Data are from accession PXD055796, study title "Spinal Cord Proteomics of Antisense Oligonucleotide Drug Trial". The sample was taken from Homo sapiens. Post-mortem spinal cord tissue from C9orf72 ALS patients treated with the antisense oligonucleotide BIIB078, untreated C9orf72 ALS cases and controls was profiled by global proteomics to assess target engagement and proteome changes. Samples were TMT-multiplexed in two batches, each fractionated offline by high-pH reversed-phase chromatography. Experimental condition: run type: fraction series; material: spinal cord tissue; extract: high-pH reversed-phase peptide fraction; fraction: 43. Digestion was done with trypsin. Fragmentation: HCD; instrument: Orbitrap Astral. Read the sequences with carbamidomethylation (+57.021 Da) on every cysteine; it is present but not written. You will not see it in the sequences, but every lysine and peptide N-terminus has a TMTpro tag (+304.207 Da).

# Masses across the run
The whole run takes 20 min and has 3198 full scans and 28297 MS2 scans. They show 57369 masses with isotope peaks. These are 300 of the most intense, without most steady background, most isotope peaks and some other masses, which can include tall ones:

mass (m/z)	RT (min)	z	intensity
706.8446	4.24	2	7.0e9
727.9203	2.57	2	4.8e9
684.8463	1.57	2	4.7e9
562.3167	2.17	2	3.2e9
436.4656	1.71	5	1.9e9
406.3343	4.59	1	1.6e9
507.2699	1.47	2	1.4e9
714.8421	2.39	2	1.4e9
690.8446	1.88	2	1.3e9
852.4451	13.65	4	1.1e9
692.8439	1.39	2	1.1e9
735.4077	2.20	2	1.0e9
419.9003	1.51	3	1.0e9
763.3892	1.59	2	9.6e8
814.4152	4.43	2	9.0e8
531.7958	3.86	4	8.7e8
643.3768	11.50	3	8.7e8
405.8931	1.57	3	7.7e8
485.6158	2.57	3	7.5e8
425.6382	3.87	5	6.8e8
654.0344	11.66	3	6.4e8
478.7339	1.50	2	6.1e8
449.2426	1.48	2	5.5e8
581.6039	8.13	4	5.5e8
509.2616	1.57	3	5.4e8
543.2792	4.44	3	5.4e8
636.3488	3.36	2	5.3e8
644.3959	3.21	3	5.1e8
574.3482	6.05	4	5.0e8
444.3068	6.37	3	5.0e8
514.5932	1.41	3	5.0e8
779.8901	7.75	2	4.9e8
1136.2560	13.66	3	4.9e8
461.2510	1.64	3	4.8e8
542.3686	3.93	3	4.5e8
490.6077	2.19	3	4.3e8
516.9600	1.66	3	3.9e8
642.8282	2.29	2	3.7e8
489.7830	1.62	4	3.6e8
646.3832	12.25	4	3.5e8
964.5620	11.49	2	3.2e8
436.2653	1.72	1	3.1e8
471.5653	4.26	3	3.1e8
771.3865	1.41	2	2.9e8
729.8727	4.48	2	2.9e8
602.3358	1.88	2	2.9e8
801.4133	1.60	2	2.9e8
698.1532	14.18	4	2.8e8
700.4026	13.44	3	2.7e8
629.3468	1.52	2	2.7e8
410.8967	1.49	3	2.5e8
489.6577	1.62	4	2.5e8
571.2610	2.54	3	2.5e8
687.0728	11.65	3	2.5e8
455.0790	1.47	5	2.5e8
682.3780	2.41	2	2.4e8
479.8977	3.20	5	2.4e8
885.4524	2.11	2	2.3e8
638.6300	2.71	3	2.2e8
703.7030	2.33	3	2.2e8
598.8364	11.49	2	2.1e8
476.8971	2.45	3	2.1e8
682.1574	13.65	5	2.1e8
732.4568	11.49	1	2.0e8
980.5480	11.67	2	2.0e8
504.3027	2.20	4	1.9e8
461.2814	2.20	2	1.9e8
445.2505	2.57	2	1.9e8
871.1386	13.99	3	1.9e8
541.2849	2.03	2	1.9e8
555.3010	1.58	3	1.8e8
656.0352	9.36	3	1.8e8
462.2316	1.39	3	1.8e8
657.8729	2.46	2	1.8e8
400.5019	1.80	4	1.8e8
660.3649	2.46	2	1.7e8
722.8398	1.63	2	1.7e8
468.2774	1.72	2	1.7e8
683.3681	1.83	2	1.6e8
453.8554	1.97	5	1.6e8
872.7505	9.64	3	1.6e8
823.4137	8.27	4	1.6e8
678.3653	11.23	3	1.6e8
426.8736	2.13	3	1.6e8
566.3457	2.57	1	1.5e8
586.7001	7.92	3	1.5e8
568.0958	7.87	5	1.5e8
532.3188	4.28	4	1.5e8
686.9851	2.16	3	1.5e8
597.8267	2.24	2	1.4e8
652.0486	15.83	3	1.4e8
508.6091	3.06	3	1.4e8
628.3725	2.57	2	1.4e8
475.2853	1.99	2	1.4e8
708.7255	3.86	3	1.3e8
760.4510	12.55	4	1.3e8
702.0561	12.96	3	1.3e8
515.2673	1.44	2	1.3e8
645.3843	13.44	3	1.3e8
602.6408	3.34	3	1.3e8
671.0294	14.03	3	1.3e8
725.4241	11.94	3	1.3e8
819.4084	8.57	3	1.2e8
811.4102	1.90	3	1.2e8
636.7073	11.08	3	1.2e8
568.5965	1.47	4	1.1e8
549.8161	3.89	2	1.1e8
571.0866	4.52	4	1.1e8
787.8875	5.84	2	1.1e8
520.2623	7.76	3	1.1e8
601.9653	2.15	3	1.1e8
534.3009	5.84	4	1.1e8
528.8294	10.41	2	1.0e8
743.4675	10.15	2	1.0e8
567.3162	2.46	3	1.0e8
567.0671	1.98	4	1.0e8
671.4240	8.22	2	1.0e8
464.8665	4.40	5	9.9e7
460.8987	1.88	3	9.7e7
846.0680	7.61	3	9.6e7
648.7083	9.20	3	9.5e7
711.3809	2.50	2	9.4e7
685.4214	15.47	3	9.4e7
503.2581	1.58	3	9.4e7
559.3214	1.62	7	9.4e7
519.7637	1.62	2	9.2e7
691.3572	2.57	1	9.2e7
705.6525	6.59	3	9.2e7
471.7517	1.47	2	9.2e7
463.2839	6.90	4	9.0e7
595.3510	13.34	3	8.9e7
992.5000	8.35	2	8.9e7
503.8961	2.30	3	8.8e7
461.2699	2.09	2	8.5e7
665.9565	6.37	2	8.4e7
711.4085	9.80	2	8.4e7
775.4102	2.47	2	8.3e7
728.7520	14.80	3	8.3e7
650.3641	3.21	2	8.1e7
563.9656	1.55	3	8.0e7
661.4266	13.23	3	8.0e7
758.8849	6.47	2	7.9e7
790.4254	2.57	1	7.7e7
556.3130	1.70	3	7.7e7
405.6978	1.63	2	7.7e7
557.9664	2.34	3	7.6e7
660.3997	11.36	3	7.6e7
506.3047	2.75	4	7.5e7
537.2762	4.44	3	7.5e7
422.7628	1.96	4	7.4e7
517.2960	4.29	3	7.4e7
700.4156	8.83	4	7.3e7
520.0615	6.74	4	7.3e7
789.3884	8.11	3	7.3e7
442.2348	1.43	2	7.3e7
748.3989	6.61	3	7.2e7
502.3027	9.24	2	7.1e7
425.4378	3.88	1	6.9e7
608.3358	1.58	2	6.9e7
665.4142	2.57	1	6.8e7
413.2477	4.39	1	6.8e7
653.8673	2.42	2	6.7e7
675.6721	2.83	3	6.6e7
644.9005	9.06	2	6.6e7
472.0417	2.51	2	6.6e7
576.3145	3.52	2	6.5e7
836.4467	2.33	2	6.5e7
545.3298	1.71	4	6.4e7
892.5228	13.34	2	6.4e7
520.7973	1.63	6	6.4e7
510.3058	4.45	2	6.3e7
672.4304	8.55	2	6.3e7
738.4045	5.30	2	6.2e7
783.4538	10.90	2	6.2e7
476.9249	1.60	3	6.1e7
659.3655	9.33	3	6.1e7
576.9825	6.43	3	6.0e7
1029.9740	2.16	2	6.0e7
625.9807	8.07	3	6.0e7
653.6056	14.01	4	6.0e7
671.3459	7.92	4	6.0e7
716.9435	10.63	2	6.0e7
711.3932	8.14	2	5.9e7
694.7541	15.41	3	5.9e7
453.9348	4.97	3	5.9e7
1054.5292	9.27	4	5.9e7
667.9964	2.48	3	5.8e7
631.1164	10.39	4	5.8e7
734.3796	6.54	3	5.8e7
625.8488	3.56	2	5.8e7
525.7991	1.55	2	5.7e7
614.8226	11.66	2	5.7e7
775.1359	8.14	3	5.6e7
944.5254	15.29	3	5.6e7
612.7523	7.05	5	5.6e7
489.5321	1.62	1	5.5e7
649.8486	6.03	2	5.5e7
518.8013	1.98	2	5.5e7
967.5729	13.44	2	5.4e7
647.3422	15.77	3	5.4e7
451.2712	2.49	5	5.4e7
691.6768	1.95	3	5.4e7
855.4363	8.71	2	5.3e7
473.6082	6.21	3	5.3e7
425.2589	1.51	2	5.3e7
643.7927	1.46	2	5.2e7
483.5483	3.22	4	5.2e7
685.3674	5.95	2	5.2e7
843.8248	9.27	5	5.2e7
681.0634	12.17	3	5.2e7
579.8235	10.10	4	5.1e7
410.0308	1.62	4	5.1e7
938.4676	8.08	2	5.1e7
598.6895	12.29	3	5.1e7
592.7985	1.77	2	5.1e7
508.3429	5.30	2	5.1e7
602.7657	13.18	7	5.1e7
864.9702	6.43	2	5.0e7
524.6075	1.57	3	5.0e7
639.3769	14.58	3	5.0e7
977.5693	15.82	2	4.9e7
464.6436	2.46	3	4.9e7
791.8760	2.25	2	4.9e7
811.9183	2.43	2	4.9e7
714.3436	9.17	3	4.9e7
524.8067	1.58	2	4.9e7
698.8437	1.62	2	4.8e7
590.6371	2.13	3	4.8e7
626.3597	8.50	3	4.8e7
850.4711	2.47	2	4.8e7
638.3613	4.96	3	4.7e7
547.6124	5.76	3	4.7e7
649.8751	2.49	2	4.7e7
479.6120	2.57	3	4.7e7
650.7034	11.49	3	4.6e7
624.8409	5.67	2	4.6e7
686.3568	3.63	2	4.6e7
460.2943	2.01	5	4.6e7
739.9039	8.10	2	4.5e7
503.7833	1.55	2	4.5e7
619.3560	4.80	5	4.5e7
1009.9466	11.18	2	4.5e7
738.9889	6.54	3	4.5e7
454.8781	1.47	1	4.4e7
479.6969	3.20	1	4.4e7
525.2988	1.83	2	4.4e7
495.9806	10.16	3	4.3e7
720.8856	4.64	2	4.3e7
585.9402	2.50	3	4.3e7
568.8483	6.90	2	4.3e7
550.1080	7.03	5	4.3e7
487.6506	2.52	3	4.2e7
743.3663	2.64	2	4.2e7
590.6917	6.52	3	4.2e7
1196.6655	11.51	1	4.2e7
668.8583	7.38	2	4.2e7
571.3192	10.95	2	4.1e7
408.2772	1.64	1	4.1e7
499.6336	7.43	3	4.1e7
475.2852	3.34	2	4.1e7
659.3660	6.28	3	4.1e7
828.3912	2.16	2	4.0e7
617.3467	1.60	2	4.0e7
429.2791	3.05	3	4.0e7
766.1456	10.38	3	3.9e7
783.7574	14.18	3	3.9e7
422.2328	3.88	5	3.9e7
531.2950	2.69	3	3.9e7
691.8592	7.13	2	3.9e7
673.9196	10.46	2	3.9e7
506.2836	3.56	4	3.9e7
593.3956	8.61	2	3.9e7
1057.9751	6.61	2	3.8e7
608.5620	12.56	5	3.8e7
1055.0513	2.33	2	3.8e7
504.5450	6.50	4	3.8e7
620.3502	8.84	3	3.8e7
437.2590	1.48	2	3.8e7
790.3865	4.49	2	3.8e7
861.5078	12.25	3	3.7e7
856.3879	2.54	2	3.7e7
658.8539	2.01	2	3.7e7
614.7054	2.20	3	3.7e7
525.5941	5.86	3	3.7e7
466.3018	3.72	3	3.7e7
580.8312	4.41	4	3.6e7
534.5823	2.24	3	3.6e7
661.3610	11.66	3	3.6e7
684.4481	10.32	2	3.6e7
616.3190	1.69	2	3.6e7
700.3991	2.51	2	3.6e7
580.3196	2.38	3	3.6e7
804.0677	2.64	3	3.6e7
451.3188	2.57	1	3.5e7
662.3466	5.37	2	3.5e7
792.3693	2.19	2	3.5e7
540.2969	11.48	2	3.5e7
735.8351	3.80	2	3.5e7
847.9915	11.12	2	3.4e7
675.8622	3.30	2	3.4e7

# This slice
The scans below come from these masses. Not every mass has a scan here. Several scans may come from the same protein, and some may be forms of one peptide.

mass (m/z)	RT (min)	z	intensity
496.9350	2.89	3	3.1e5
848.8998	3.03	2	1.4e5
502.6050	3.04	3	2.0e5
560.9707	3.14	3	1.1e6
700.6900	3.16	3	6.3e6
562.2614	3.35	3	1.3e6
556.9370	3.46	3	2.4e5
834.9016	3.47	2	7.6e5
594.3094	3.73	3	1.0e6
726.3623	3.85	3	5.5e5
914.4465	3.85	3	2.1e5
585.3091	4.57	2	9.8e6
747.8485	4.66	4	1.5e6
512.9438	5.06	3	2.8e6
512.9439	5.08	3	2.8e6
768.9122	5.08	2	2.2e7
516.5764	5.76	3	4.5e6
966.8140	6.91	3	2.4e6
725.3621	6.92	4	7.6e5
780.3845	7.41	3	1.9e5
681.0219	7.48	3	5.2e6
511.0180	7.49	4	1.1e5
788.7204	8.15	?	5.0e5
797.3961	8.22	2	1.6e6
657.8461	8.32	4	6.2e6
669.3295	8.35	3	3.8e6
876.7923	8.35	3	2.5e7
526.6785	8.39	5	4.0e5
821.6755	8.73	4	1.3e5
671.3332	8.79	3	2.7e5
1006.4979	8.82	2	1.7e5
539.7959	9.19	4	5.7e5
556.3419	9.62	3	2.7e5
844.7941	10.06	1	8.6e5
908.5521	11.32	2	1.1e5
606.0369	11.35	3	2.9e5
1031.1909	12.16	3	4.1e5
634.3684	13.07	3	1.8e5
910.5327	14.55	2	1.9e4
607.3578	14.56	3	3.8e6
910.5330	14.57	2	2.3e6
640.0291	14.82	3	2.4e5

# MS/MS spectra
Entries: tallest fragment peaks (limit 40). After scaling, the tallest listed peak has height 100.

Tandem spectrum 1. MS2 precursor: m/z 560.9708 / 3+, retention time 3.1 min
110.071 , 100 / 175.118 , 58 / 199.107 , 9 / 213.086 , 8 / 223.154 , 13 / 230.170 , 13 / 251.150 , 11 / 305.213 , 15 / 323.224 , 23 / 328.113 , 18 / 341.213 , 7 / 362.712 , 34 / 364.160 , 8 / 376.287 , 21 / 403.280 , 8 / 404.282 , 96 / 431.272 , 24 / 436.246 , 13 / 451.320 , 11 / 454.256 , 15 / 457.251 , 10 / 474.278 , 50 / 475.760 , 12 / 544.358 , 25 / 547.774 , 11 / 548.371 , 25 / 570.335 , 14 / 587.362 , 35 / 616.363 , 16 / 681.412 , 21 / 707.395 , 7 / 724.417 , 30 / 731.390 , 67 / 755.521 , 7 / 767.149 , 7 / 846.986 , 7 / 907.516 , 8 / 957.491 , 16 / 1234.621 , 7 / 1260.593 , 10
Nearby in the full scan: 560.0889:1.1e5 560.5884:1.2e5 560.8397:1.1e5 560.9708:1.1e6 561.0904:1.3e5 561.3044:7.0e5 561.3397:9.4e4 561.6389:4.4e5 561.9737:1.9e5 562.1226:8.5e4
Proposed peptide: VPDDPEHLAAR[Deamidated]R [0.80]; else other [0.20]
From: Lambda-crystallin homolog (CRYL1, Q9Y2S2), if the peptide is right
Fragment ions: immonium H (110.07); y1 (175.12); int. PD (213.09); int. HL-CO (223.15); int. HL (251.15); cleaved tag (305.21); int. PDD (328.11); y6++ (362.71); int. PEH (364.16); a1 (376.29); b1 (404.28); y4-NH3 (457.25); y4 (474.28); y8++ (475.76); b7++ (547.77); y5-NH3 (570.34); y5 (587.36); b3 (616.36); y6-NH3 (707.40); y6 (724.42); b4 (731.39); b6 (957.49); y11-NH3 (1260.59)

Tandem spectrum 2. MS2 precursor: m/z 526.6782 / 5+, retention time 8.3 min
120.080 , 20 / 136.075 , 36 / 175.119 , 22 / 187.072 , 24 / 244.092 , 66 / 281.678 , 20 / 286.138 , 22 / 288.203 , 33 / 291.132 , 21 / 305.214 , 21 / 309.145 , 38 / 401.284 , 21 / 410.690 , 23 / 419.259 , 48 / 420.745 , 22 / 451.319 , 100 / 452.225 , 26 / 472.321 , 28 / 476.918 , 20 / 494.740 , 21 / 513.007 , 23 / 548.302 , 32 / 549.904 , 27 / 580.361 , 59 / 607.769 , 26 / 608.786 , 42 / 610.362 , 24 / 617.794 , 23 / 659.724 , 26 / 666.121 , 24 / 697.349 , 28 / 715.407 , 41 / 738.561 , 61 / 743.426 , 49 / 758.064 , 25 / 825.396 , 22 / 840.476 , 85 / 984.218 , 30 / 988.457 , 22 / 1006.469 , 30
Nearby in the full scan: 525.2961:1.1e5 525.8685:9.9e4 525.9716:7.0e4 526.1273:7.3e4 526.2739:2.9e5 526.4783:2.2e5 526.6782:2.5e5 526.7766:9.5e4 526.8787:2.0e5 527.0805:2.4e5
Proposed peptide: NETGGGEGVEVLVNEPYEK as its M+1 isotope [0.90]
From: Phosphatidylinositol transfer protein alpha isoform (PITPNA, Q00169)
Fragment ions: immonium Y (136.08); int. GGE (244.09); y2-H2O++ (281.68); int. EGV (286.14); cleaved tag (305.21); b1 (419.26); y4++ (420.75); y1 (451.32); b2 (548.30); y2 (580.36); y3 (743.43); y4 (840.48); b8-H2O (988.46); b8 (1006.47)

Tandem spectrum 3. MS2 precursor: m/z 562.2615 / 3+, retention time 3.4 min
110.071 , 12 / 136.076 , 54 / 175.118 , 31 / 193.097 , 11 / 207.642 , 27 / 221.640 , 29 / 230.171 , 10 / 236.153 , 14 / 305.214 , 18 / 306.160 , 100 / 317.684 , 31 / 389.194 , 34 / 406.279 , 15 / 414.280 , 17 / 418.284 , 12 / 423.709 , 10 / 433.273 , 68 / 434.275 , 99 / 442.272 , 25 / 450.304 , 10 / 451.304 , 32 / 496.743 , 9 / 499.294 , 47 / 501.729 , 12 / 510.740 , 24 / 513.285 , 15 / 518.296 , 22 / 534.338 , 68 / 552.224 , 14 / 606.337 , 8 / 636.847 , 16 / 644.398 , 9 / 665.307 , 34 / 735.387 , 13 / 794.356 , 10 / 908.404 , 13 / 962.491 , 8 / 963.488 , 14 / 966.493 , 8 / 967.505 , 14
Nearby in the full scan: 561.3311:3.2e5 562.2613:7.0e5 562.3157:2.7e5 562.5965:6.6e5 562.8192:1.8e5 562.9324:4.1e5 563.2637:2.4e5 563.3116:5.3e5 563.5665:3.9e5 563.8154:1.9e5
Proposed peptide: HGYDNELMDMR [0.99]
From: Glycerophosphocholine cholinephosphodiesterase ENPP6 (ENPP6, Q6UWR7)
Fragment ions: immonium H (110.07); immonium Y (136.08); y1 (175.12); b1++ (221.64); cleaved tag (305.21); y2 (306.16); b4++ (389.19); a1 (414.28); b1 (442.27); b2 (499.29); b6-H2O++ (501.73); b6++ (510.74); y4 (552.22); y5 (665.31); y6 (794.36); y7 (908.40)

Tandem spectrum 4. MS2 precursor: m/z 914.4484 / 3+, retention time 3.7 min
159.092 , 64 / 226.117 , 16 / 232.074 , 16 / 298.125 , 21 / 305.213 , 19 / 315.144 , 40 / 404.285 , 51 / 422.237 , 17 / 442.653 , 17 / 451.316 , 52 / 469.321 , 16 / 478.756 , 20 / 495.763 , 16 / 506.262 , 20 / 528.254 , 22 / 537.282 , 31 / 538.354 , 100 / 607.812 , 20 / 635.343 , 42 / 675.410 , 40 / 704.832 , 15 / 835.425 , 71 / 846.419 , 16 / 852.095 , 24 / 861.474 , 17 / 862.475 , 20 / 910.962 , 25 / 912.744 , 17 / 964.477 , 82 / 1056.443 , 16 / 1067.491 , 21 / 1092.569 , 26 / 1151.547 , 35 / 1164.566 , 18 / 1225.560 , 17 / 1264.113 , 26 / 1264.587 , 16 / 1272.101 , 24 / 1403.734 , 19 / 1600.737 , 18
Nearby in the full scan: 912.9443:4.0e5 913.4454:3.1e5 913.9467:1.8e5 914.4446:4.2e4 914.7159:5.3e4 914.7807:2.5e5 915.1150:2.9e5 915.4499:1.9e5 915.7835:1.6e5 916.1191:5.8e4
Proposed peptide: VACAEEWQESRTEGEHSK [0.99]
From: TIP41-like protein (TIPRL, O75663)
Fragment ions: immonium W (159.09); int. AC (232.07); cleaved tag (305.21); int. WQ (315.14); b1 (404.29); y5-H2O++ (422.24); y1 (451.32); y6++ (495.76); y7-H2O++ (537.28); y2 (538.35); b3 (635.34); y3 (675.41); b5 (835.43); y5 (861.47); b6 (964.48)

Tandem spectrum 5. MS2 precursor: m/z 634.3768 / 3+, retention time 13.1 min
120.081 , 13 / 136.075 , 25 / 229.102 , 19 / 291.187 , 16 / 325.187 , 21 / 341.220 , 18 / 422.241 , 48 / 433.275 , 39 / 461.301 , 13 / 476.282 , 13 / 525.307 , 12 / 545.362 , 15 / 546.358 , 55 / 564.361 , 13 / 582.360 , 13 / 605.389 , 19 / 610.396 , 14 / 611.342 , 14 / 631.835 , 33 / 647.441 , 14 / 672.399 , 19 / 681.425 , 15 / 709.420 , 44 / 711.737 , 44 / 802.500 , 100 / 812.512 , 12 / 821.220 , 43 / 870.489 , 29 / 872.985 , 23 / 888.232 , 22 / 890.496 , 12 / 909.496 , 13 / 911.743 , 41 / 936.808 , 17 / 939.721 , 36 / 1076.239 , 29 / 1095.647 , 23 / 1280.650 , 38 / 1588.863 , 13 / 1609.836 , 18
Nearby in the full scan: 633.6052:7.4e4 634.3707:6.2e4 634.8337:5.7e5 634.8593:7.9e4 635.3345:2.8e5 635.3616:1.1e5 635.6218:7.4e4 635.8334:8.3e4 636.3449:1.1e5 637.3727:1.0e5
Proposed peptide: QIYPPINVLPSLSR [0.90]
From: V-type proton ATPase subunit B, brain isoform (ATP6V1B2, P21281) (or a close relative)
Fragment ions: immonium Y (136.08); int. PIN (325.19); int. PPIN (422.24); b1 (433.28); b2 (546.36); y6 (672.40); a3 (681.43); b3 (709.42); y10 (1095.65)

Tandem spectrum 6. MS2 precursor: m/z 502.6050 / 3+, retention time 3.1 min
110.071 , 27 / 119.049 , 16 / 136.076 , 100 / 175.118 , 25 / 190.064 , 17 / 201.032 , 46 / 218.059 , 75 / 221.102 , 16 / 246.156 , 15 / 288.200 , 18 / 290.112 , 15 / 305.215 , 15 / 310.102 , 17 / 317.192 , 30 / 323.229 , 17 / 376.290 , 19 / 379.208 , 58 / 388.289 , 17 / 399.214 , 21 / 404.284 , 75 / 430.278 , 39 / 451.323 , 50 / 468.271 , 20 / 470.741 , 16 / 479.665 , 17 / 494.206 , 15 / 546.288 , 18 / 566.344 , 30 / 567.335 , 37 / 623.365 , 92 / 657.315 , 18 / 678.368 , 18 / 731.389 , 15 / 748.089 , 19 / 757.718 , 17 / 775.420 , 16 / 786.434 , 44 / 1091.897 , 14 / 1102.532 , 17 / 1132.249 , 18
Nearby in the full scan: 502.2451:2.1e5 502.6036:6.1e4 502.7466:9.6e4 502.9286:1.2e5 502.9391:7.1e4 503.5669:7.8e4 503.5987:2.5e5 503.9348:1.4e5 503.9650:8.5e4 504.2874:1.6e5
Proposed peptide: VPDDPE[Dehydrated]HLAAR [0.90]
From: Lambda-crystallin homolog (CRYL1, Q9Y2S2)
Fragment ions: immonium H (110.07); y1 (175.12); y2 (246.16); cleaved tag (305.22); y3 (317.19); a1 (376.29); y7-H2O++ (379.21); b1 (404.28); y4 (430.28); y5 (567.34); y6 (678.37); b4 (731.39); y7 (775.42); y10 (1102.53)

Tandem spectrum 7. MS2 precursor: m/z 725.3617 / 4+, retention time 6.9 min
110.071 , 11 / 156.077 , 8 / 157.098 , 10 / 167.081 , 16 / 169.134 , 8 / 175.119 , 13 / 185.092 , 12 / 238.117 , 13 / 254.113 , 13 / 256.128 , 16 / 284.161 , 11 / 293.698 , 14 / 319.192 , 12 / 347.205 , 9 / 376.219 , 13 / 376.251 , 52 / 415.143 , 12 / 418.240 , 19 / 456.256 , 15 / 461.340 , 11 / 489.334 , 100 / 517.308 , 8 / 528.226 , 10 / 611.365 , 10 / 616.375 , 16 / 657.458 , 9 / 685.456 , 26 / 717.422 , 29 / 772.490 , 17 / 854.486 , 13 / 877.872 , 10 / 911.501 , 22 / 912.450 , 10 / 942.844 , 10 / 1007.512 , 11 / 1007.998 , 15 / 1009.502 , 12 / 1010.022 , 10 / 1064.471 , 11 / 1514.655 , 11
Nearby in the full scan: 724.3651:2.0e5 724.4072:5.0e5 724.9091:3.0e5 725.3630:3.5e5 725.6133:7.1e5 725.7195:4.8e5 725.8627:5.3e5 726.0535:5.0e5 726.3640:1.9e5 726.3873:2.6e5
Proposed peptide: AIPVSPSAVEEDEDEDGHTVVATAR [0.99]
From: Tight junction protein 1 (TJP1, Q07157)
Fragment ions: immonium H (110.07); int. SP-CO (157.10); int. SP-H2O (167.08); y1 (175.12); int. SP (185.09); int. PSA-H2O (238.12); int. PSA (256.13); int. PVS (284.16); y3 (347.21); b1 (376.25); y4 (418.24); y9++ (456.26); a2 (461.34); b2 (489.33); y5 (517.31); y6 (616.38); a4 (657.46); b4 (685.46); y7 (717.42); b5 (772.49); y8 (854.49); y16-H2O++ (877.87); y9 (911.50); y10-NH3 (1009.50); y14 (1514.66)

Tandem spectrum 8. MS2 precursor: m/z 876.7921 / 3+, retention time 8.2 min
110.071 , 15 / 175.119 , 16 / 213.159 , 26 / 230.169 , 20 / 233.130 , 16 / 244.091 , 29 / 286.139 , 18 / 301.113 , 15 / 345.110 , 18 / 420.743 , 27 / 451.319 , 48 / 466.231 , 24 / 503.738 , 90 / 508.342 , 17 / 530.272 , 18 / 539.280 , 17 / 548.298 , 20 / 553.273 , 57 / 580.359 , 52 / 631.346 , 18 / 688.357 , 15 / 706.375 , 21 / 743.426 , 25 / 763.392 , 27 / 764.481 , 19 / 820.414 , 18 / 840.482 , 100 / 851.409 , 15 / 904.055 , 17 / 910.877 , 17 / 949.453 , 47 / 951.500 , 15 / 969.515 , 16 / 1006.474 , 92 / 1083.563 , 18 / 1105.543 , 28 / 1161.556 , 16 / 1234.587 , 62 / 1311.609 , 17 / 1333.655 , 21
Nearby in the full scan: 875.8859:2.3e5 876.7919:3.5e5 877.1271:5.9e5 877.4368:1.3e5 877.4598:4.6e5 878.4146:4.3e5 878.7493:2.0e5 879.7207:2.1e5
Proposed peptide: NETGGGEGVEVLVNEPYEK [0.99]
From: Phosphatidylinositol transfer protein alpha isoform (PITPNA, Q00169)
Fragment ions: int. VL (213.16); int. NE (244.09); int. EGV (286.14); int. GGGE (301.11); y4++ (420.74); y1 (451.32); b2 (548.30); y2 (580.36); b4-H2O (688.36); b4 (706.38); y3 (743.43); b5 (763.39); b6 (820.41); y4 (840.48); b7 (949.45); y5 (969.52); b8 (1006.47); y6 (1083.56); b9 (1105.54); b10 (1234.59); b11 (1333.66)

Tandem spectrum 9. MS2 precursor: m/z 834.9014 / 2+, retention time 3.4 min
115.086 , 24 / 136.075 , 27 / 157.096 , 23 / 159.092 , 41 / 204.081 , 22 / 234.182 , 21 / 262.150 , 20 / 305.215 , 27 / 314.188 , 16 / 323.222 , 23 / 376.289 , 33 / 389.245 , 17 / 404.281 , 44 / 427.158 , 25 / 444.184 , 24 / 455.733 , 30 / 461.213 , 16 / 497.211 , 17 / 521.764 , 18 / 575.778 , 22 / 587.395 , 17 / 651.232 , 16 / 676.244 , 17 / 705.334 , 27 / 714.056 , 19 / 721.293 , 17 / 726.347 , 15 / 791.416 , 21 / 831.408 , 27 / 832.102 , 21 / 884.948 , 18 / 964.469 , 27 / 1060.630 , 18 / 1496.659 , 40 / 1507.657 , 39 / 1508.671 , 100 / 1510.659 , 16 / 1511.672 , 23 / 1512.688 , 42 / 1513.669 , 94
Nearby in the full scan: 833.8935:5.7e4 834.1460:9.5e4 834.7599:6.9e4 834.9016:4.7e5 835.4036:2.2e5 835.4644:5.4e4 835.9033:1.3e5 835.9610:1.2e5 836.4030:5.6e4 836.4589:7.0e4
Proposed peptide: VACAEEWQESR [0.90]
From: TIP41-like protein (TIPRL, O75663)
Fragment ions: immonium W (159.09); y2 (262.15); cleaved tag (305.22); a1 (376.29); b1 (404.28); y5 (705.33); b6 (964.47)

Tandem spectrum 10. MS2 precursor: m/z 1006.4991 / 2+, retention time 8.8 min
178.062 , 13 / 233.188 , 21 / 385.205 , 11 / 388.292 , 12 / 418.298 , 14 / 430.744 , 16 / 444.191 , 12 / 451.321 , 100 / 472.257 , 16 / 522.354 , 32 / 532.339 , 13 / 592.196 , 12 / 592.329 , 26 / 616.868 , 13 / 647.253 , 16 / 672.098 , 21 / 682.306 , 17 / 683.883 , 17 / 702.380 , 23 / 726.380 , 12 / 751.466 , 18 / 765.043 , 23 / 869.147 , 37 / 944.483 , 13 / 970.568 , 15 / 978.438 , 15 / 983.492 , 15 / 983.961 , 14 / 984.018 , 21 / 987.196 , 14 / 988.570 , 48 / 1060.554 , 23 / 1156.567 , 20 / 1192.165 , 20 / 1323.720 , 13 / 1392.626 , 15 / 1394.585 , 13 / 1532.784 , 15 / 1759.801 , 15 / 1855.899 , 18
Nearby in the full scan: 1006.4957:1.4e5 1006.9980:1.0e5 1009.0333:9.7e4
Proposed peptide: LNEQAAELFESGEDR [0.60]; else other [0.40]
From: Ubiquitin carboxyl-terminal hydrolase 25 (USP25, Q9UHP3), if the peptide is right
Fragment ions: b1 (418.30); b2 (532.34); b7 (1060.55)

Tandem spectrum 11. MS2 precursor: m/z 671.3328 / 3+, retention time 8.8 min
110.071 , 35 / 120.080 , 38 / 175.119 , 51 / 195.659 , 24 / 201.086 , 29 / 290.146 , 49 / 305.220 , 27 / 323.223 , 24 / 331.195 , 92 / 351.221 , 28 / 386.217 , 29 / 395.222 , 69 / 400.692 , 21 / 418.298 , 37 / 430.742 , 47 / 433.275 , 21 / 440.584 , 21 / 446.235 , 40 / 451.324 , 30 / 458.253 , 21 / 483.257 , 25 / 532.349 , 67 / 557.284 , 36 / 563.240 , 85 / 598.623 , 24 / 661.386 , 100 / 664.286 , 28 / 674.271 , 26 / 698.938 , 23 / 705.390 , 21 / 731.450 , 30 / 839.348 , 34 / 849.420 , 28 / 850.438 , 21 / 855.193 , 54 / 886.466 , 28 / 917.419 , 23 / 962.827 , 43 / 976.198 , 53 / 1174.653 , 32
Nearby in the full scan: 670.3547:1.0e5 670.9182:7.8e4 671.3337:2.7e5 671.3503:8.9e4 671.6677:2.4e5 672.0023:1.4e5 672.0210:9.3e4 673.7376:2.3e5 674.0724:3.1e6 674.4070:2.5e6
Proposed peptide: LNEQAAELFESGEDR [0.99]
From: Ubiquitin carboxyl-terminal hydrolase 25 (USP25, Q9UHP3)
Fragment ions: immonium F (120.08); y1 (175.12); y2 (290.15); b1 (418.30); y5 (563.24); b3 (661.39); y6-H2O (674.27); y7 (839.35)

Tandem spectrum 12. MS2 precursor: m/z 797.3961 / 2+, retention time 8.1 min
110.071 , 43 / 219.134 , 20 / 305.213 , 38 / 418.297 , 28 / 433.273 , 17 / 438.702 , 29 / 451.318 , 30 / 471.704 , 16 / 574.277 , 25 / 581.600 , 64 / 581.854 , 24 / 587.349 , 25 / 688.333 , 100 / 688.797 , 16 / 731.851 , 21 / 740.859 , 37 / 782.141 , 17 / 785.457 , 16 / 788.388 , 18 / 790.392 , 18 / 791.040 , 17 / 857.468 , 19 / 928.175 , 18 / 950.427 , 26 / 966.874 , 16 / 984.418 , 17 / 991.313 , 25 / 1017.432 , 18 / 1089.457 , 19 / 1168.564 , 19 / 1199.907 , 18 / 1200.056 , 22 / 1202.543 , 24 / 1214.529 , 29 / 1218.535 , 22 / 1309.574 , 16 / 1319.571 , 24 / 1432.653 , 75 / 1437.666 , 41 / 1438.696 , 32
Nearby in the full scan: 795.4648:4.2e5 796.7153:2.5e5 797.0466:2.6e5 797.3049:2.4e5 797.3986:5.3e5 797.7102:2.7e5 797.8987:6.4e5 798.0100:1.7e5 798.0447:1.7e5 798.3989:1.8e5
Proposed peptide: unknown

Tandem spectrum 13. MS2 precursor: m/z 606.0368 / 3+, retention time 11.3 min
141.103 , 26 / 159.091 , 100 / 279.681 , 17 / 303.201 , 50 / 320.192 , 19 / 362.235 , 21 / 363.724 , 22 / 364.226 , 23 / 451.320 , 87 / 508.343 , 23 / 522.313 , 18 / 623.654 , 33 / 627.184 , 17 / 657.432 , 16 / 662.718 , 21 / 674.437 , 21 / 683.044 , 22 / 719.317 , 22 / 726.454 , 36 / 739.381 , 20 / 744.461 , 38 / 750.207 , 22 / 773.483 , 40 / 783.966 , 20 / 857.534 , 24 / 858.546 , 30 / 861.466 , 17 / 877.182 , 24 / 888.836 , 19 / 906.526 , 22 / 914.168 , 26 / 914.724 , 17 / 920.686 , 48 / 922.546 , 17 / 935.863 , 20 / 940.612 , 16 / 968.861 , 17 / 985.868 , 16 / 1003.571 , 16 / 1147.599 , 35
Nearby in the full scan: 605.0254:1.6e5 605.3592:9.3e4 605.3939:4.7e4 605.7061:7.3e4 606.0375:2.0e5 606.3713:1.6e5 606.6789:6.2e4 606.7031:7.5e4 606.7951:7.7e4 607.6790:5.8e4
Proposed peptide: GPVVSLWPAPGK [0.99]
From: Glycerophosphocholine cholinephosphodiesterase ENPP6 (ENPP6, Q6UWR7)
Fragment ions: immonium W (159.09); y3++ (303.20); b1 (362.24); y1 (451.32); y2 (508.34); b4 (657.43); b5-H2O (726.45); b5 (744.46); y5 (773.48); b6 (857.53)

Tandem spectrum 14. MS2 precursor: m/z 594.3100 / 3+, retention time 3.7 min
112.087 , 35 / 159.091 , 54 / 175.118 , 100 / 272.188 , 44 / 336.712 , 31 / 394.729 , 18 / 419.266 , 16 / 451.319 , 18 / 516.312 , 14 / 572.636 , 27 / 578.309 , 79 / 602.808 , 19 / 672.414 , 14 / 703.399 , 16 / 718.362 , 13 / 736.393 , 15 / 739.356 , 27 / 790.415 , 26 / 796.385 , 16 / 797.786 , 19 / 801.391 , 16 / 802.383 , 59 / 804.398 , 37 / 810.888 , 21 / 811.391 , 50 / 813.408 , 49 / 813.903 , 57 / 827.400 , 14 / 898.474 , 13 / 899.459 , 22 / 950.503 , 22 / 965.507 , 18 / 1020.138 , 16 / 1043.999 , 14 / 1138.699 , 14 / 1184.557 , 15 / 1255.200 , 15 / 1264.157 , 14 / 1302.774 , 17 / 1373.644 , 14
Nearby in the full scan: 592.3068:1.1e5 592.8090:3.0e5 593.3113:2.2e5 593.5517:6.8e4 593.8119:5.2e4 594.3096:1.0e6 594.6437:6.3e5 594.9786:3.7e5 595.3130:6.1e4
Proposed peptide: SGEWTEDEVLRR [0.90]
From: Calcyphosin (CAPS, Q13938)
Fragment ions: immonium R-NH3 (112.09); immonium W (159.09); y1 (175.12); y4++ (272.19); y5++ (336.71); b3 (578.31); y5 (672.41); y7-H2O (898.47); y7-NH3 (899.46)

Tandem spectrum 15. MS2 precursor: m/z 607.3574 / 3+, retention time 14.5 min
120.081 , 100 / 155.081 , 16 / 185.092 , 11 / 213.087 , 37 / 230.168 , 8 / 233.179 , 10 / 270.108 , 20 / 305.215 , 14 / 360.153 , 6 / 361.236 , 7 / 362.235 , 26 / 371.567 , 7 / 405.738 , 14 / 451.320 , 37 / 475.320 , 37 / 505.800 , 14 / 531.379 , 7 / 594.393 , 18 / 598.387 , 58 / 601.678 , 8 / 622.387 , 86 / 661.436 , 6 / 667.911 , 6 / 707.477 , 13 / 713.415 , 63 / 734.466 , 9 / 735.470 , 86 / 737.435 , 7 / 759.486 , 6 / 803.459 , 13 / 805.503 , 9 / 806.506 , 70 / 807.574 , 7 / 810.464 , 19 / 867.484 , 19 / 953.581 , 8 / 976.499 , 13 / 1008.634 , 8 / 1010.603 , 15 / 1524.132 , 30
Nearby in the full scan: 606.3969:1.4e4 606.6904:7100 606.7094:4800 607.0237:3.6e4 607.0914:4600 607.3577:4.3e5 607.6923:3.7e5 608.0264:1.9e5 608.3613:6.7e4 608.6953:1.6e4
Proposed peptide: GIFLAFGPDFK [0.99]
From: Glycerophosphocholine cholinephosphodiesterase ENPP6 (ENPP6, Q6UWR7)
Fragment ions: immonium F (120.08); int. GP (155.08); int. PD-CO (185.09); int. PD (213.09); int. GPD (270.11); cleaved tag (305.22); int. PDF (360.15); b1 (362.24); y4++ (405.74); y1 (451.32); b2 (475.32); a3 (594.39); y2 (598.39); parent-NH3+++ (601.68); b3 (622.39); a4 (707.48); y3 (713.42); b4 (735.47); b5 (806.51); y4 (810.46); y5 (867.48); b6 (953.58); b7 (1010.60)

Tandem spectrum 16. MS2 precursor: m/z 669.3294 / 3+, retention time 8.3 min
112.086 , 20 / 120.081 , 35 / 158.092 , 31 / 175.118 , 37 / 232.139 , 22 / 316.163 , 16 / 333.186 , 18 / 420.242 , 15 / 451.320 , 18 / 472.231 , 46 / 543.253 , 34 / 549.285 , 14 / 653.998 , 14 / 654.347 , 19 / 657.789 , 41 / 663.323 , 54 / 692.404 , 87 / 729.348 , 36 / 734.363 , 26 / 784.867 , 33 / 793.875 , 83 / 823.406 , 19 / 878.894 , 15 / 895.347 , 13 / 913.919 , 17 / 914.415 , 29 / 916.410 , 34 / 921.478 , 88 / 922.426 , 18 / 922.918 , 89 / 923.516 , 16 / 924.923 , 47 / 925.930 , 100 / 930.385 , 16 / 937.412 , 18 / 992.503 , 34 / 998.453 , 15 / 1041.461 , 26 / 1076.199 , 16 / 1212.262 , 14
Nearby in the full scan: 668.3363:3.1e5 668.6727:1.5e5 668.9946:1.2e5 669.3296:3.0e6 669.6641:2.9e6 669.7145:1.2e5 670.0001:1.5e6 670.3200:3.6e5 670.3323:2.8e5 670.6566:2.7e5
Proposed peptide: unidentified

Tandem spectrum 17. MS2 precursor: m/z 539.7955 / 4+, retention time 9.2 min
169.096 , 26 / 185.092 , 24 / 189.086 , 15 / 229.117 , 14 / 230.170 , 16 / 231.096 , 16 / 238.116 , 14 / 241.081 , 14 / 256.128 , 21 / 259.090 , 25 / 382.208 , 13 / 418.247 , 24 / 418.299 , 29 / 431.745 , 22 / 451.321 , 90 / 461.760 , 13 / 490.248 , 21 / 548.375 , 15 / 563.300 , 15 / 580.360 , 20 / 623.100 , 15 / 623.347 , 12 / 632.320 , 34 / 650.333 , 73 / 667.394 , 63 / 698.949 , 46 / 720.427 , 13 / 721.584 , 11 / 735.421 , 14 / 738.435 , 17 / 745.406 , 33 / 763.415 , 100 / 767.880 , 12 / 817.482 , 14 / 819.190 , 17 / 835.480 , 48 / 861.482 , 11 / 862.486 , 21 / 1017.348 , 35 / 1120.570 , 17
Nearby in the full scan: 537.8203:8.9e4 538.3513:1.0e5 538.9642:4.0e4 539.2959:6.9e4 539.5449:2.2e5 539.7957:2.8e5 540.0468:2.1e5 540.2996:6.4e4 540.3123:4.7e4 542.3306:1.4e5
Proposed peptide: EESLVEELSPASEK as its M+1 isotope [0.99]
From: Bcl-2-like protein 13 (BCL2L13, Q9BXK5)
Fragment ions: int. PA (169.10); int. SP (185.09); int. VE (229.12); int. EE-CO (231.10); int. EE-H2O (241.08); int. SPA (256.13); int. EE (259.09); y5++ (418.25); y1 (451.32); y6++ (461.76); b2 (563.30); y2 (580.36); b3-H2O (632.32); b3 (650.33); y3 (667.39); y4-H2O (720.43); a4 (735.42); y4 (738.44); b4-H2O (745.41); b4 (763.42); y5-H2O (817.48); y5 (835.48); b5 (862.49); b7 (1120.57)

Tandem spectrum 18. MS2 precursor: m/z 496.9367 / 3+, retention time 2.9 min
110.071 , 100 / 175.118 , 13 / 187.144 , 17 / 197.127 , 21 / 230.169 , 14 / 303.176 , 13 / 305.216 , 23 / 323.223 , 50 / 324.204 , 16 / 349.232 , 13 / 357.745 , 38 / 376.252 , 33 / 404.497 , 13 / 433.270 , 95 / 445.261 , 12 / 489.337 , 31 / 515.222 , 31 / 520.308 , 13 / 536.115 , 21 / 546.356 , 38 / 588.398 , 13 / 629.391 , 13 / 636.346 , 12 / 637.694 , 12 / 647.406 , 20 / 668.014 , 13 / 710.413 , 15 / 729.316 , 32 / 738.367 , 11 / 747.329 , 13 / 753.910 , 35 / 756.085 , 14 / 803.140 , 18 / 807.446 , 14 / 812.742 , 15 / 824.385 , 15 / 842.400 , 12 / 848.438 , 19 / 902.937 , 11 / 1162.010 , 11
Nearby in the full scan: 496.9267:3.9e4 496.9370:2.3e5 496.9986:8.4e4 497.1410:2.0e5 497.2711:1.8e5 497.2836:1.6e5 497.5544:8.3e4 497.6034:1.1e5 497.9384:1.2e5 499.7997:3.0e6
Proposed peptide: QITIEE[Dehydrated]GEQR [0.35]; else QITIEEGE[Dehydrated]QR [0.35]; else QITIE[Dehydrated]EGEQR [0.10]; else other [0.20]
The doubt is over which residue is modified.
From: Ras-related protein Rab-6B (RAB6B, Q9NRW1)
Fragment ions (top candidate): y1 (175.12); y2 (303.18); cleaved tag (305.22); b1 (433.27); b2 (546.36); b3-H2O (629.39); b3 (647.41); y6 (729.32); y7-H2O (824.39); y7 (842.40)

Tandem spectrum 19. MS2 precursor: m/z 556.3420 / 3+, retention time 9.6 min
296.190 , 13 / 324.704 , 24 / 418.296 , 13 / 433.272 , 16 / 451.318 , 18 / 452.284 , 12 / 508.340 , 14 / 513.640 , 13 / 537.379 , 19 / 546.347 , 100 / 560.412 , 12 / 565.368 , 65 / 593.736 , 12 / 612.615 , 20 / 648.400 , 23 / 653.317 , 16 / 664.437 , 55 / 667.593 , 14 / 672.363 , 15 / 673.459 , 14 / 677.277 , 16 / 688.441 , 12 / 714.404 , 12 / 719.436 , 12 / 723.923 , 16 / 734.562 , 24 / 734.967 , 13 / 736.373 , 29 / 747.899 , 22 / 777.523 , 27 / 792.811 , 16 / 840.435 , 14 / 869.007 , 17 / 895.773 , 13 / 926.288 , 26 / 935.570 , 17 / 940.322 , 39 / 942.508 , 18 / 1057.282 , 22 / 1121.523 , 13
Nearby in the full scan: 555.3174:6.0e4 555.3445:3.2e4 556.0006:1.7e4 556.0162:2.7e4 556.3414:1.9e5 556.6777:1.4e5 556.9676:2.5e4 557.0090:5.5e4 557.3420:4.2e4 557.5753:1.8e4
Proposed peptide: FLVIGNAGT[Dehydrated]GK [0.90]
From: Ras-related protein Rab-4A (RAB4A, P20338)
Fragment ions: y3++ (296.19); y4++ (324.70); y1 (451.32); b1 (452.28); y2 (508.34); a2 (537.38); b2 (565.37); y4 (648.40); b3 (664.44); y5 (719.44); b4 (777.52)

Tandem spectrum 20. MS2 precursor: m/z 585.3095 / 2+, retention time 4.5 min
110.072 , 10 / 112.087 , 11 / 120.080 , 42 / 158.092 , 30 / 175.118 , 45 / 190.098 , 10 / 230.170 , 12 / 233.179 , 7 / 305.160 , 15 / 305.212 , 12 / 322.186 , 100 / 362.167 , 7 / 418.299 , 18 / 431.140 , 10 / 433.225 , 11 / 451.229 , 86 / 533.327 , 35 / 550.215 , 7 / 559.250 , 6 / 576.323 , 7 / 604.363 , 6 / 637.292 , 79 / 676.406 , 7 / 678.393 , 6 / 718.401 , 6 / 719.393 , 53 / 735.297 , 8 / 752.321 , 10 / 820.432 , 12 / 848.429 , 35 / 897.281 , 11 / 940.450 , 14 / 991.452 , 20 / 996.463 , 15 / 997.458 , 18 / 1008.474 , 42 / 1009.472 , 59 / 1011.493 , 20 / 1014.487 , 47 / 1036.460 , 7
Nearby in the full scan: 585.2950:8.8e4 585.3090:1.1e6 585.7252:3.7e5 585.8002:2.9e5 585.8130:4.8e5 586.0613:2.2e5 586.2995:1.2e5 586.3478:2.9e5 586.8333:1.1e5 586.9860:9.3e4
Proposed peptide: LDADEFR [0.99]
From: Calcyphosin (CAPS, Q13938)
Fragment ions: immonium R-NH3 (112.09); immonium F (120.08); y1-NH3 (158.09); y1 (175.12); y2-NH3 (305.16); cleaved tag (305.21); y2 (322.19); b1 (418.30); int. DADE (431.14); y3-H2O (433.23); y3 (451.23); b2 (533.33); b3 (604.36); y5 (637.29); b4 (719.39); y6-NH3 (735.30); y6 (752.32); a5 (820.43); b5 (848.43)

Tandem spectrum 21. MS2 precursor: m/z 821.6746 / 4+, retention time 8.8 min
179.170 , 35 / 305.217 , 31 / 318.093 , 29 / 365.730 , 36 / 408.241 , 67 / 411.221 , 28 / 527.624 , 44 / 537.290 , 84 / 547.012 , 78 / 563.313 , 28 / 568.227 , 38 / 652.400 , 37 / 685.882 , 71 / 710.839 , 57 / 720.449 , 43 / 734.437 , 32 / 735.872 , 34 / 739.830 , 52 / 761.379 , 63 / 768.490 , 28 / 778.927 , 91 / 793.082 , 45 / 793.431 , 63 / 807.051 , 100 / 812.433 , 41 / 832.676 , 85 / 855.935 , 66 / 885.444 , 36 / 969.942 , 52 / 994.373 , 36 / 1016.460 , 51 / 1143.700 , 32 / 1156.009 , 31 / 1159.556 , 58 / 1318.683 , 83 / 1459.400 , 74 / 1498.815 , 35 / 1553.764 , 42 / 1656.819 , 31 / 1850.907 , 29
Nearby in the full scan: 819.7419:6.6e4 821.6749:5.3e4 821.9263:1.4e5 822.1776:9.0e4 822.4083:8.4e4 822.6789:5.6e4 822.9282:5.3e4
Proposed peptide: none found

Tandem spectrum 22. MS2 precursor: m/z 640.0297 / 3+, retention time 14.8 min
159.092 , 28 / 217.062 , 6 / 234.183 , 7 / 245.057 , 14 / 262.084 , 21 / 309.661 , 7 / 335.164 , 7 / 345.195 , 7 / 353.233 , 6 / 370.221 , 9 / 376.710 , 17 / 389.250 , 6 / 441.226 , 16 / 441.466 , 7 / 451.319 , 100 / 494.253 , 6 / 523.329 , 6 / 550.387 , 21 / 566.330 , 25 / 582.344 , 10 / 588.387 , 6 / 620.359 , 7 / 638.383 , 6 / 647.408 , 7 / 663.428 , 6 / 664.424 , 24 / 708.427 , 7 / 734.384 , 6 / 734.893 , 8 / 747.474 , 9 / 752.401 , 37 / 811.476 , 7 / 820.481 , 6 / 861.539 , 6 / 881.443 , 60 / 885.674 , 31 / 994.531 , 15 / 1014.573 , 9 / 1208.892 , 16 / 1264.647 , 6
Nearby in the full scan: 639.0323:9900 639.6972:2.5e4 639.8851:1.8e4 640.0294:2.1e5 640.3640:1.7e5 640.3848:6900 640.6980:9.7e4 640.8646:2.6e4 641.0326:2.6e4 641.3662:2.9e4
Proposed peptide: NFWELLM[Oxidation]NVK [0.99]
From: Integral membrane protein 2C (ITM2C, Q9NQX7)
Fragment ions: immonium W (159.09); int. M[Oxidation]N (262.08); y1 (451.32); y2 (550.39); b2 (566.33); y3-NH3 (647.41); y3 (664.42); b3-H2O (734.38); b3 (752.40); y4 (811.48); b4 (881.44); b5 (994.53)

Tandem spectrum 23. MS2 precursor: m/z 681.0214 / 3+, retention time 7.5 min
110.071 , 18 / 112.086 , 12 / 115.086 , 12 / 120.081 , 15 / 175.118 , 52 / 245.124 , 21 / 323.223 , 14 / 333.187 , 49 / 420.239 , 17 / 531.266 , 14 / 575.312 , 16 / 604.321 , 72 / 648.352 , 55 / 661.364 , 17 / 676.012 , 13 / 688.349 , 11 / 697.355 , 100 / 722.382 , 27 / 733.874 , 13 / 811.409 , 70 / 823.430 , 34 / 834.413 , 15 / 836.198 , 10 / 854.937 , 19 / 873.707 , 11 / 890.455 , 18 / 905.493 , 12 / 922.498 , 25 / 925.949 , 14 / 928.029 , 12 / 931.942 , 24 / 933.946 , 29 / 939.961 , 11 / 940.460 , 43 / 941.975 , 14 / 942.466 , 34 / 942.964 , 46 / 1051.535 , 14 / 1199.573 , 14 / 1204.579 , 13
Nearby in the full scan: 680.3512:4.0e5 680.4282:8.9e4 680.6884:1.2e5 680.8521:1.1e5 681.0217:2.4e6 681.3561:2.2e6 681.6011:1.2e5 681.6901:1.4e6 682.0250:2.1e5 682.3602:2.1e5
Proposed peptide: DLDADREVTFLEASR [0.99]
From: Ras-related protein Rab-4A (RAB4A, P20338)
Fragment ions: immonium R-NH3 (112.09); immonium F (120.08); y1 (175.12); y2-NH3 (245.12); y3 (333.19); b1 (420.24); y5 (575.31); y10++ (604.32); b3 (648.35); y12-H2O++ (688.35); y12++ (697.36); y6 (722.38); b10++ (733.87); y14++ (811.41); y7 (823.43); b5 (834.41); b12++ (854.94); b13++ (890.46); y8 (922.50); y9 (1051.54)

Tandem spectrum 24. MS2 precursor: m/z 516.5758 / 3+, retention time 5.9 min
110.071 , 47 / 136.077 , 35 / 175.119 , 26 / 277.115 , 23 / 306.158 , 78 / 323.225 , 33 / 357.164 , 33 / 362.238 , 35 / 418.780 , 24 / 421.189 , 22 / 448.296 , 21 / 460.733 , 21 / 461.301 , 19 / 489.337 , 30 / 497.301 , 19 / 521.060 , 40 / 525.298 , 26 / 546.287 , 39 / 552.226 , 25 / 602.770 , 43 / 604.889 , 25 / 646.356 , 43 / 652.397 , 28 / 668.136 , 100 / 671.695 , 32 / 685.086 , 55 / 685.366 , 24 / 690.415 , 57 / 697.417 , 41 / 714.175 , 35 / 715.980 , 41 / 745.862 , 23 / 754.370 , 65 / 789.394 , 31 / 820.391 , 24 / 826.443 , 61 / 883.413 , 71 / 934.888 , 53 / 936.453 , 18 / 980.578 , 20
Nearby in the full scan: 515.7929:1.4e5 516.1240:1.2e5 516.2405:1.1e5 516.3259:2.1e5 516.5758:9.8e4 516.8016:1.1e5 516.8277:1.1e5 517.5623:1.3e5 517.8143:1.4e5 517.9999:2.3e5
Relative to scan 3, the neutral mass is about 137.06 Da lighter. Shared peaks include that scan's y1, y2 and y4. Moved by the same mass: that scan's b2 to 362.24 (b1 here).
Proposed peptide: GYDNELMDMR [0.99]
From: Glycerophosphocholine cholinephosphodiesterase ENPP6 (ENPP6, Q6UWR7)
Fragment ions: immonium Y (136.08); y1 (175.12); y2 (306.16); b1 (362.24); y3 (421.19); a2 (497.30); b2 (525.30); y4 (552.23); b4 (754.37); b5 (883.41)

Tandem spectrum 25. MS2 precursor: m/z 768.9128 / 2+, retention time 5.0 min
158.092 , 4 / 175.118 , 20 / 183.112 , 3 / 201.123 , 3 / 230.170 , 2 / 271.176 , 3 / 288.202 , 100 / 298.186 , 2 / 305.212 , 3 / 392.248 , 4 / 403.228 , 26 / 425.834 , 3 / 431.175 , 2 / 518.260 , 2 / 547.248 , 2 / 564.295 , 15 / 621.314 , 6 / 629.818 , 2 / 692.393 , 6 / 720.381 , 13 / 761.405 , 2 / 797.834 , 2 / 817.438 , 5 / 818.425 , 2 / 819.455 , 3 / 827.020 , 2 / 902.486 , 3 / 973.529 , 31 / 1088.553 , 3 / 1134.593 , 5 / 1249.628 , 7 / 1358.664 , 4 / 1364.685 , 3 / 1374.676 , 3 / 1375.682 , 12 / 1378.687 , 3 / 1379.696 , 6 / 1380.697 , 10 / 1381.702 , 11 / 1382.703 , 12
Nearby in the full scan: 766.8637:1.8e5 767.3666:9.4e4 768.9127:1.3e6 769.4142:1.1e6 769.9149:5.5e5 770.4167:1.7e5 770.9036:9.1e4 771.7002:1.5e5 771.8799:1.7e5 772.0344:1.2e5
Proposed peptide: SGDGVVTVDDLR [0.99]
From: Calcyphosin (CAPS, Q13938)
Fragment ions: y1-NH3 (158.09); y1 (175.12); int. VT-H2O (183.11); int. VT (201.12); y2-NH3 (271.18); y2 (288.20); cleaved tag (305.21); b1 (392.25); y3 (403.23); int. TVDD (431.18); y4 (518.26); b3 (564.30); b4 (621.31); b5 (720.38); y7 (817.44); b6 (819.46); b7-H2O (902.49); y9 (973.53); y10 (1088.55); b9 (1134.59); b10 (1249.63)

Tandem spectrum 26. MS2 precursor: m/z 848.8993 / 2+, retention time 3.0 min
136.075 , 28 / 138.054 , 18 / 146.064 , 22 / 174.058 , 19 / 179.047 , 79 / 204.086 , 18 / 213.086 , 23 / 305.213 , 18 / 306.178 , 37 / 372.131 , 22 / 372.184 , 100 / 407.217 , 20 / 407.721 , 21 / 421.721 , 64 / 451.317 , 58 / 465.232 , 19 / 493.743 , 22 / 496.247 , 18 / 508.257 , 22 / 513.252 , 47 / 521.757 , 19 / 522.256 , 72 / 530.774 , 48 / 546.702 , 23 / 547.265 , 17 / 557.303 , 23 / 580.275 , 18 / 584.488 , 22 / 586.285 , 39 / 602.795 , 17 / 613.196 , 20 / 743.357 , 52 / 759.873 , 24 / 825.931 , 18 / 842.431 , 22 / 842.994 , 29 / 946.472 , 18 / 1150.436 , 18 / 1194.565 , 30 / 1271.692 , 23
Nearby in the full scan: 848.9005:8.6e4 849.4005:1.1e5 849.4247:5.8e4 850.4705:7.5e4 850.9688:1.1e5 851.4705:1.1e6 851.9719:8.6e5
Proposed peptide: DHADVSNQLYAC [0.99]
From: V-type proton ATPase subunit B, brain isoform (ATP6V1B2, P21281)
Fragment ions: immonium Y (136.08); y1 (179.05); cleaved tag (305.21); b6++ (465.23); b7-H2O++ (513.25); b7++ (522.26); b2 (557.30); b8++ (586.29); b4 (743.36); b11++ (759.87); b5 (842.43)

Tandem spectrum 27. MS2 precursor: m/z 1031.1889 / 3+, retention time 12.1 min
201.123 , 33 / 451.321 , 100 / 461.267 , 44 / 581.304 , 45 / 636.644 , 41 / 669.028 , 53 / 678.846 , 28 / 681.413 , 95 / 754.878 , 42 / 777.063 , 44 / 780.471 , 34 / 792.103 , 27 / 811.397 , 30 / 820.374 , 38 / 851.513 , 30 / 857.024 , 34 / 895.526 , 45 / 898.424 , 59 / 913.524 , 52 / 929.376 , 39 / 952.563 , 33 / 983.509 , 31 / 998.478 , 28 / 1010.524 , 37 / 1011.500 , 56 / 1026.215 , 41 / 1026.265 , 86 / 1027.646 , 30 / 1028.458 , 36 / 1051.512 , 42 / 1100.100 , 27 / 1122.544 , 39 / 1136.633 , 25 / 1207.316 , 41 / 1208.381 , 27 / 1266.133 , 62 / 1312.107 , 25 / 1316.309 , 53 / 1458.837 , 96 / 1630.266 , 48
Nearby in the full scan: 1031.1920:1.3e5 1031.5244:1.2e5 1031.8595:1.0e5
Proposed peptide: SS[Phospho]PELLPSGVTDENEVTTAVTEK [0.80]; else S[Phospho]SPELLPSGVTDENEVTTAVTEK [0.10]
The doubt is over which residue is modified.
From: Epidermal growth factor receptor substrate 15 (EPS15, P42566)
Fragment ions (top candidate): y1 (451.32); b2-H3PO4 (461.27); y3 (681.41); y4 (780.47); y5 (851.51); b5 (898.42); b6-H3PO4 (913.52); y6 (952.56); y16-H2O++ (983.51); b6 (1011.50)

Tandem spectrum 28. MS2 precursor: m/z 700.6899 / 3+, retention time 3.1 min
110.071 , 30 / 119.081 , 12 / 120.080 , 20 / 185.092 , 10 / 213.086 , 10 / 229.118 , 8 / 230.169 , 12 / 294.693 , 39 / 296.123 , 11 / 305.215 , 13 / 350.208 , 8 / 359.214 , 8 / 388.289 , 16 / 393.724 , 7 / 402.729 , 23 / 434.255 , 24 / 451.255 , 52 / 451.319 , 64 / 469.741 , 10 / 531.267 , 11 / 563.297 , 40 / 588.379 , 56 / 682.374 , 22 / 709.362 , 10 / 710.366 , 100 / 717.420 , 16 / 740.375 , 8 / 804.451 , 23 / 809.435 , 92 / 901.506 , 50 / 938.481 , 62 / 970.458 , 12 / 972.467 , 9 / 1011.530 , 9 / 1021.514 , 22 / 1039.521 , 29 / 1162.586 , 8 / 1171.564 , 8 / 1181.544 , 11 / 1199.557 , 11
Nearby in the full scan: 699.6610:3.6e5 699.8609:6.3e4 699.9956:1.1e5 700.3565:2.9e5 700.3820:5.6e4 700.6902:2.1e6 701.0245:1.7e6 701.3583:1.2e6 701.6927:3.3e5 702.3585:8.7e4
Proposed peptide: EEFVETCPSEHK [0.99]
From: Microtubule-associated protein 2 (MAP2, P11137)
Fragment ions: immonium H (110.07); immonium F (120.08); int. PS (185.09); int. VE (229.12); y2++ (294.69); cleaved tag (305.22); y3-H2O++ (350.21); y3++ (359.21); y4-H2O++ (393.72); y4++ (402.73); b1 (434.26); y5++ (451.26); y1 (451.32); y6++ (531.27); b2 (563.30); y2 (588.38); a3 (682.37); b3 (710.37); y3 (717.42); y4 (804.45); b4 (809.44); y5 (901.51); b5 (938.48); a6 (1011.53); b6-H2O (1021.51); b6 (1039.52); y7 (1162.59); a7 (1171.56); b7-H2O (1181.54); b7 (1199.56)

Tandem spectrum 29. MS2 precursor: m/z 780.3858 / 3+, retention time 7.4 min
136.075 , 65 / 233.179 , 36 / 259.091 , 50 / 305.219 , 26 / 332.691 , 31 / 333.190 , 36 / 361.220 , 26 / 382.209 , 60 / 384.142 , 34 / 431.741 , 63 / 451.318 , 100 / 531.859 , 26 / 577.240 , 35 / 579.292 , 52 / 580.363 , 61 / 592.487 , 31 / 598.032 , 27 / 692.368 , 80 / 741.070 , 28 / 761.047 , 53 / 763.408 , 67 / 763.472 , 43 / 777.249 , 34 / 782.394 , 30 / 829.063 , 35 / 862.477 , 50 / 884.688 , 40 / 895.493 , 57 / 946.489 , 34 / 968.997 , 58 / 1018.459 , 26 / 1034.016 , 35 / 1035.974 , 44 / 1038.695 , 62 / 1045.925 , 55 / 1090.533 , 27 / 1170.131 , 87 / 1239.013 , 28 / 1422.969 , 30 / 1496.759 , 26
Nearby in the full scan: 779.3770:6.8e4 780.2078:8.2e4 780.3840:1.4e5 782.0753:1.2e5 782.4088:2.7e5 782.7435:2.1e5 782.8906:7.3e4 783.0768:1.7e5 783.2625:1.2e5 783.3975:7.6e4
Proposed peptide: CNIAVEEEYMTDEK [0.99]
From: Nuclear receptor coactivator 7 (NCOA7, Q8NI08)
Fragment ions: immonium Y (136.08); y1 (451.32); b2 (579.29); y2 (580.36); b3 (692.37); b4 (763.41); b5 (862.48); y6 (1090.53)

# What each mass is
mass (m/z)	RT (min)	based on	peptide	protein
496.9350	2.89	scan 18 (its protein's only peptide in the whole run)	QITIEE[Dehydrated]GEQR (site uncertain)	RAB6B (rests on one peptide)
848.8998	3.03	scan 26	DHADVSNQLYAC	ATP6V1B2
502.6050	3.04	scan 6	VPDDPE[Dehydrated]HLAAR	CRYL1
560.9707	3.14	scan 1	VPDDPEHLAAR[Deamidated]R (uncertain)	CRYL1, if the peptide is right
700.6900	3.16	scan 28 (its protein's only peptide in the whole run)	EEFVETCPSEHK	MAP2 (rests on one peptide)
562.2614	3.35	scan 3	HGYDNELMDMR	ENPP6
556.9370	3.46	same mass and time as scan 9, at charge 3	VACAEEWQESR	TIPRL
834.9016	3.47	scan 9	VACAEEWQESR	TIPRL
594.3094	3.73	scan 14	SGEWTEDEVLRR	CAPS
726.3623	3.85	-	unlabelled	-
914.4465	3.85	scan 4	VACAEEWQESRTEGEHSK	TIPRL
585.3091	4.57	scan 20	LDADEFR	CAPS
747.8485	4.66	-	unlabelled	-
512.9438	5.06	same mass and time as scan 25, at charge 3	SGDGVVTVDDLR	CAPS
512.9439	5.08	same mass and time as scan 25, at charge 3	SGDGVVTVDDLR	CAPS
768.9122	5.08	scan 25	SGDGVVTVDDLR	CAPS
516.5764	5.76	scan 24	GYDNELMDMR	ENPP6
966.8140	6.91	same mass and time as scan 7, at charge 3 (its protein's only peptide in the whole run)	AIPVSPSAVEEDEDEDGHTVVATAR	TJP1 (rests on one peptide)
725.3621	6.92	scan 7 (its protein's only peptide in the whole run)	AIPVSPSAVEEDEDEDGHTVVATAR	TJP1 (rests on one peptide)
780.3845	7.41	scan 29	CNIAVEEEYMTDEK	NCOA7
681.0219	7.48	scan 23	DLDADREVTFLEASR	RAB4A
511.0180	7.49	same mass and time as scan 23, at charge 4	DLDADREVTFLEASR	RAB4A
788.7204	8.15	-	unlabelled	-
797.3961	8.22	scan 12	unlabelled	-
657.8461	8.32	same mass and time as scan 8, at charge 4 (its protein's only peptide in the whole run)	NETGGGEGVEVLVNEPYEK	PITPNA (rests on one peptide)
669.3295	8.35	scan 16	unlabelled	-
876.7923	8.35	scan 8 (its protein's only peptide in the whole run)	NETGGGEGVEVLVNEPYEK	PITPNA (rests on one peptide)
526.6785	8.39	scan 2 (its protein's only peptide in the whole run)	NETGGGEGVEVLVNEPYEK as its M+1 isotope	PITPNA (rests on one peptide)
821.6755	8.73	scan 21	unlabelled	-
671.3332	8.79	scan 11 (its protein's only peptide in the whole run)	LNEQAAELFESGEDR	USP25 (rests on one peptide)
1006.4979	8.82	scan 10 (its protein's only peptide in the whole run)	LNEQAAELFESGEDR (uncertain)	USP25, if the peptide is right (rests on one peptide)
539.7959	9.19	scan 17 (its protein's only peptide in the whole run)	EESLVEELSPASEK as its M+1 isotope	BCL2L13 (rests on one peptide)
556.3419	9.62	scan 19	FLVIGNAGT[Dehydrated]GK	RAB4A
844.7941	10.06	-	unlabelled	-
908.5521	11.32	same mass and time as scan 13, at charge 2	GPVVSLWPAPGK	ENPP6
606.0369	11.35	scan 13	GPVVSLWPAPGK	ENPP6
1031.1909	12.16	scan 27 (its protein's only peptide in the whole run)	SS[Phospho]PELLPSGVTDENEVTTAVTEK (site uncertain)	EPS15 (rests on one peptide)
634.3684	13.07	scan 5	QIYPPINVLPSLSR	ATP6V1B2 (or a close relative)
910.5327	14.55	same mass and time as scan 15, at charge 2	GIFLAFGPDFK	ENPP6
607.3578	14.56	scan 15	GIFLAFGPDFK	ENPP6
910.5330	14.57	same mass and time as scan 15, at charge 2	GIFLAFGPDFK	ENPP6
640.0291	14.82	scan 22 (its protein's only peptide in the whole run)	NFWELLM[Oxidation]NVK	ITM2C (rests on one peptide)

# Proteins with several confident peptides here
- Scans 3, 13, 15 and 24: 4 peptides of Glycerophosphocholine cholinephosphodiesterase ENPP6 (ENPP6, Q6UWR7). These scans cover residues 271-282 and 354-375 of its 440 residues.
- Scans 4 and 9: 2 peptides of TIP41-like protein (TIPRL, O75663). These scans cover residues 85-102 of its 272 residues.
- Scans 5 and 26: 2 peptides of V-type proton ATPase subunit B, brain isoform (ATP6V1B2, P21281). These scans cover residues 387-400 and 414-425 of its 511 residues. 1 of the peptides could also come from a close relative.
- Scans 14, 20 and 25: 3 peptides of Calcyphosin (CAPS, Q13938). These scans cover residues 127-133, 194-205 and 218-229 of its 275 residues.
- Scans 19 and 23: 2 peptides of Ras-related protein Rab-4A (RAB4A, P20338). These scans cover residues 16-26 and 129-143 of its 218 residues.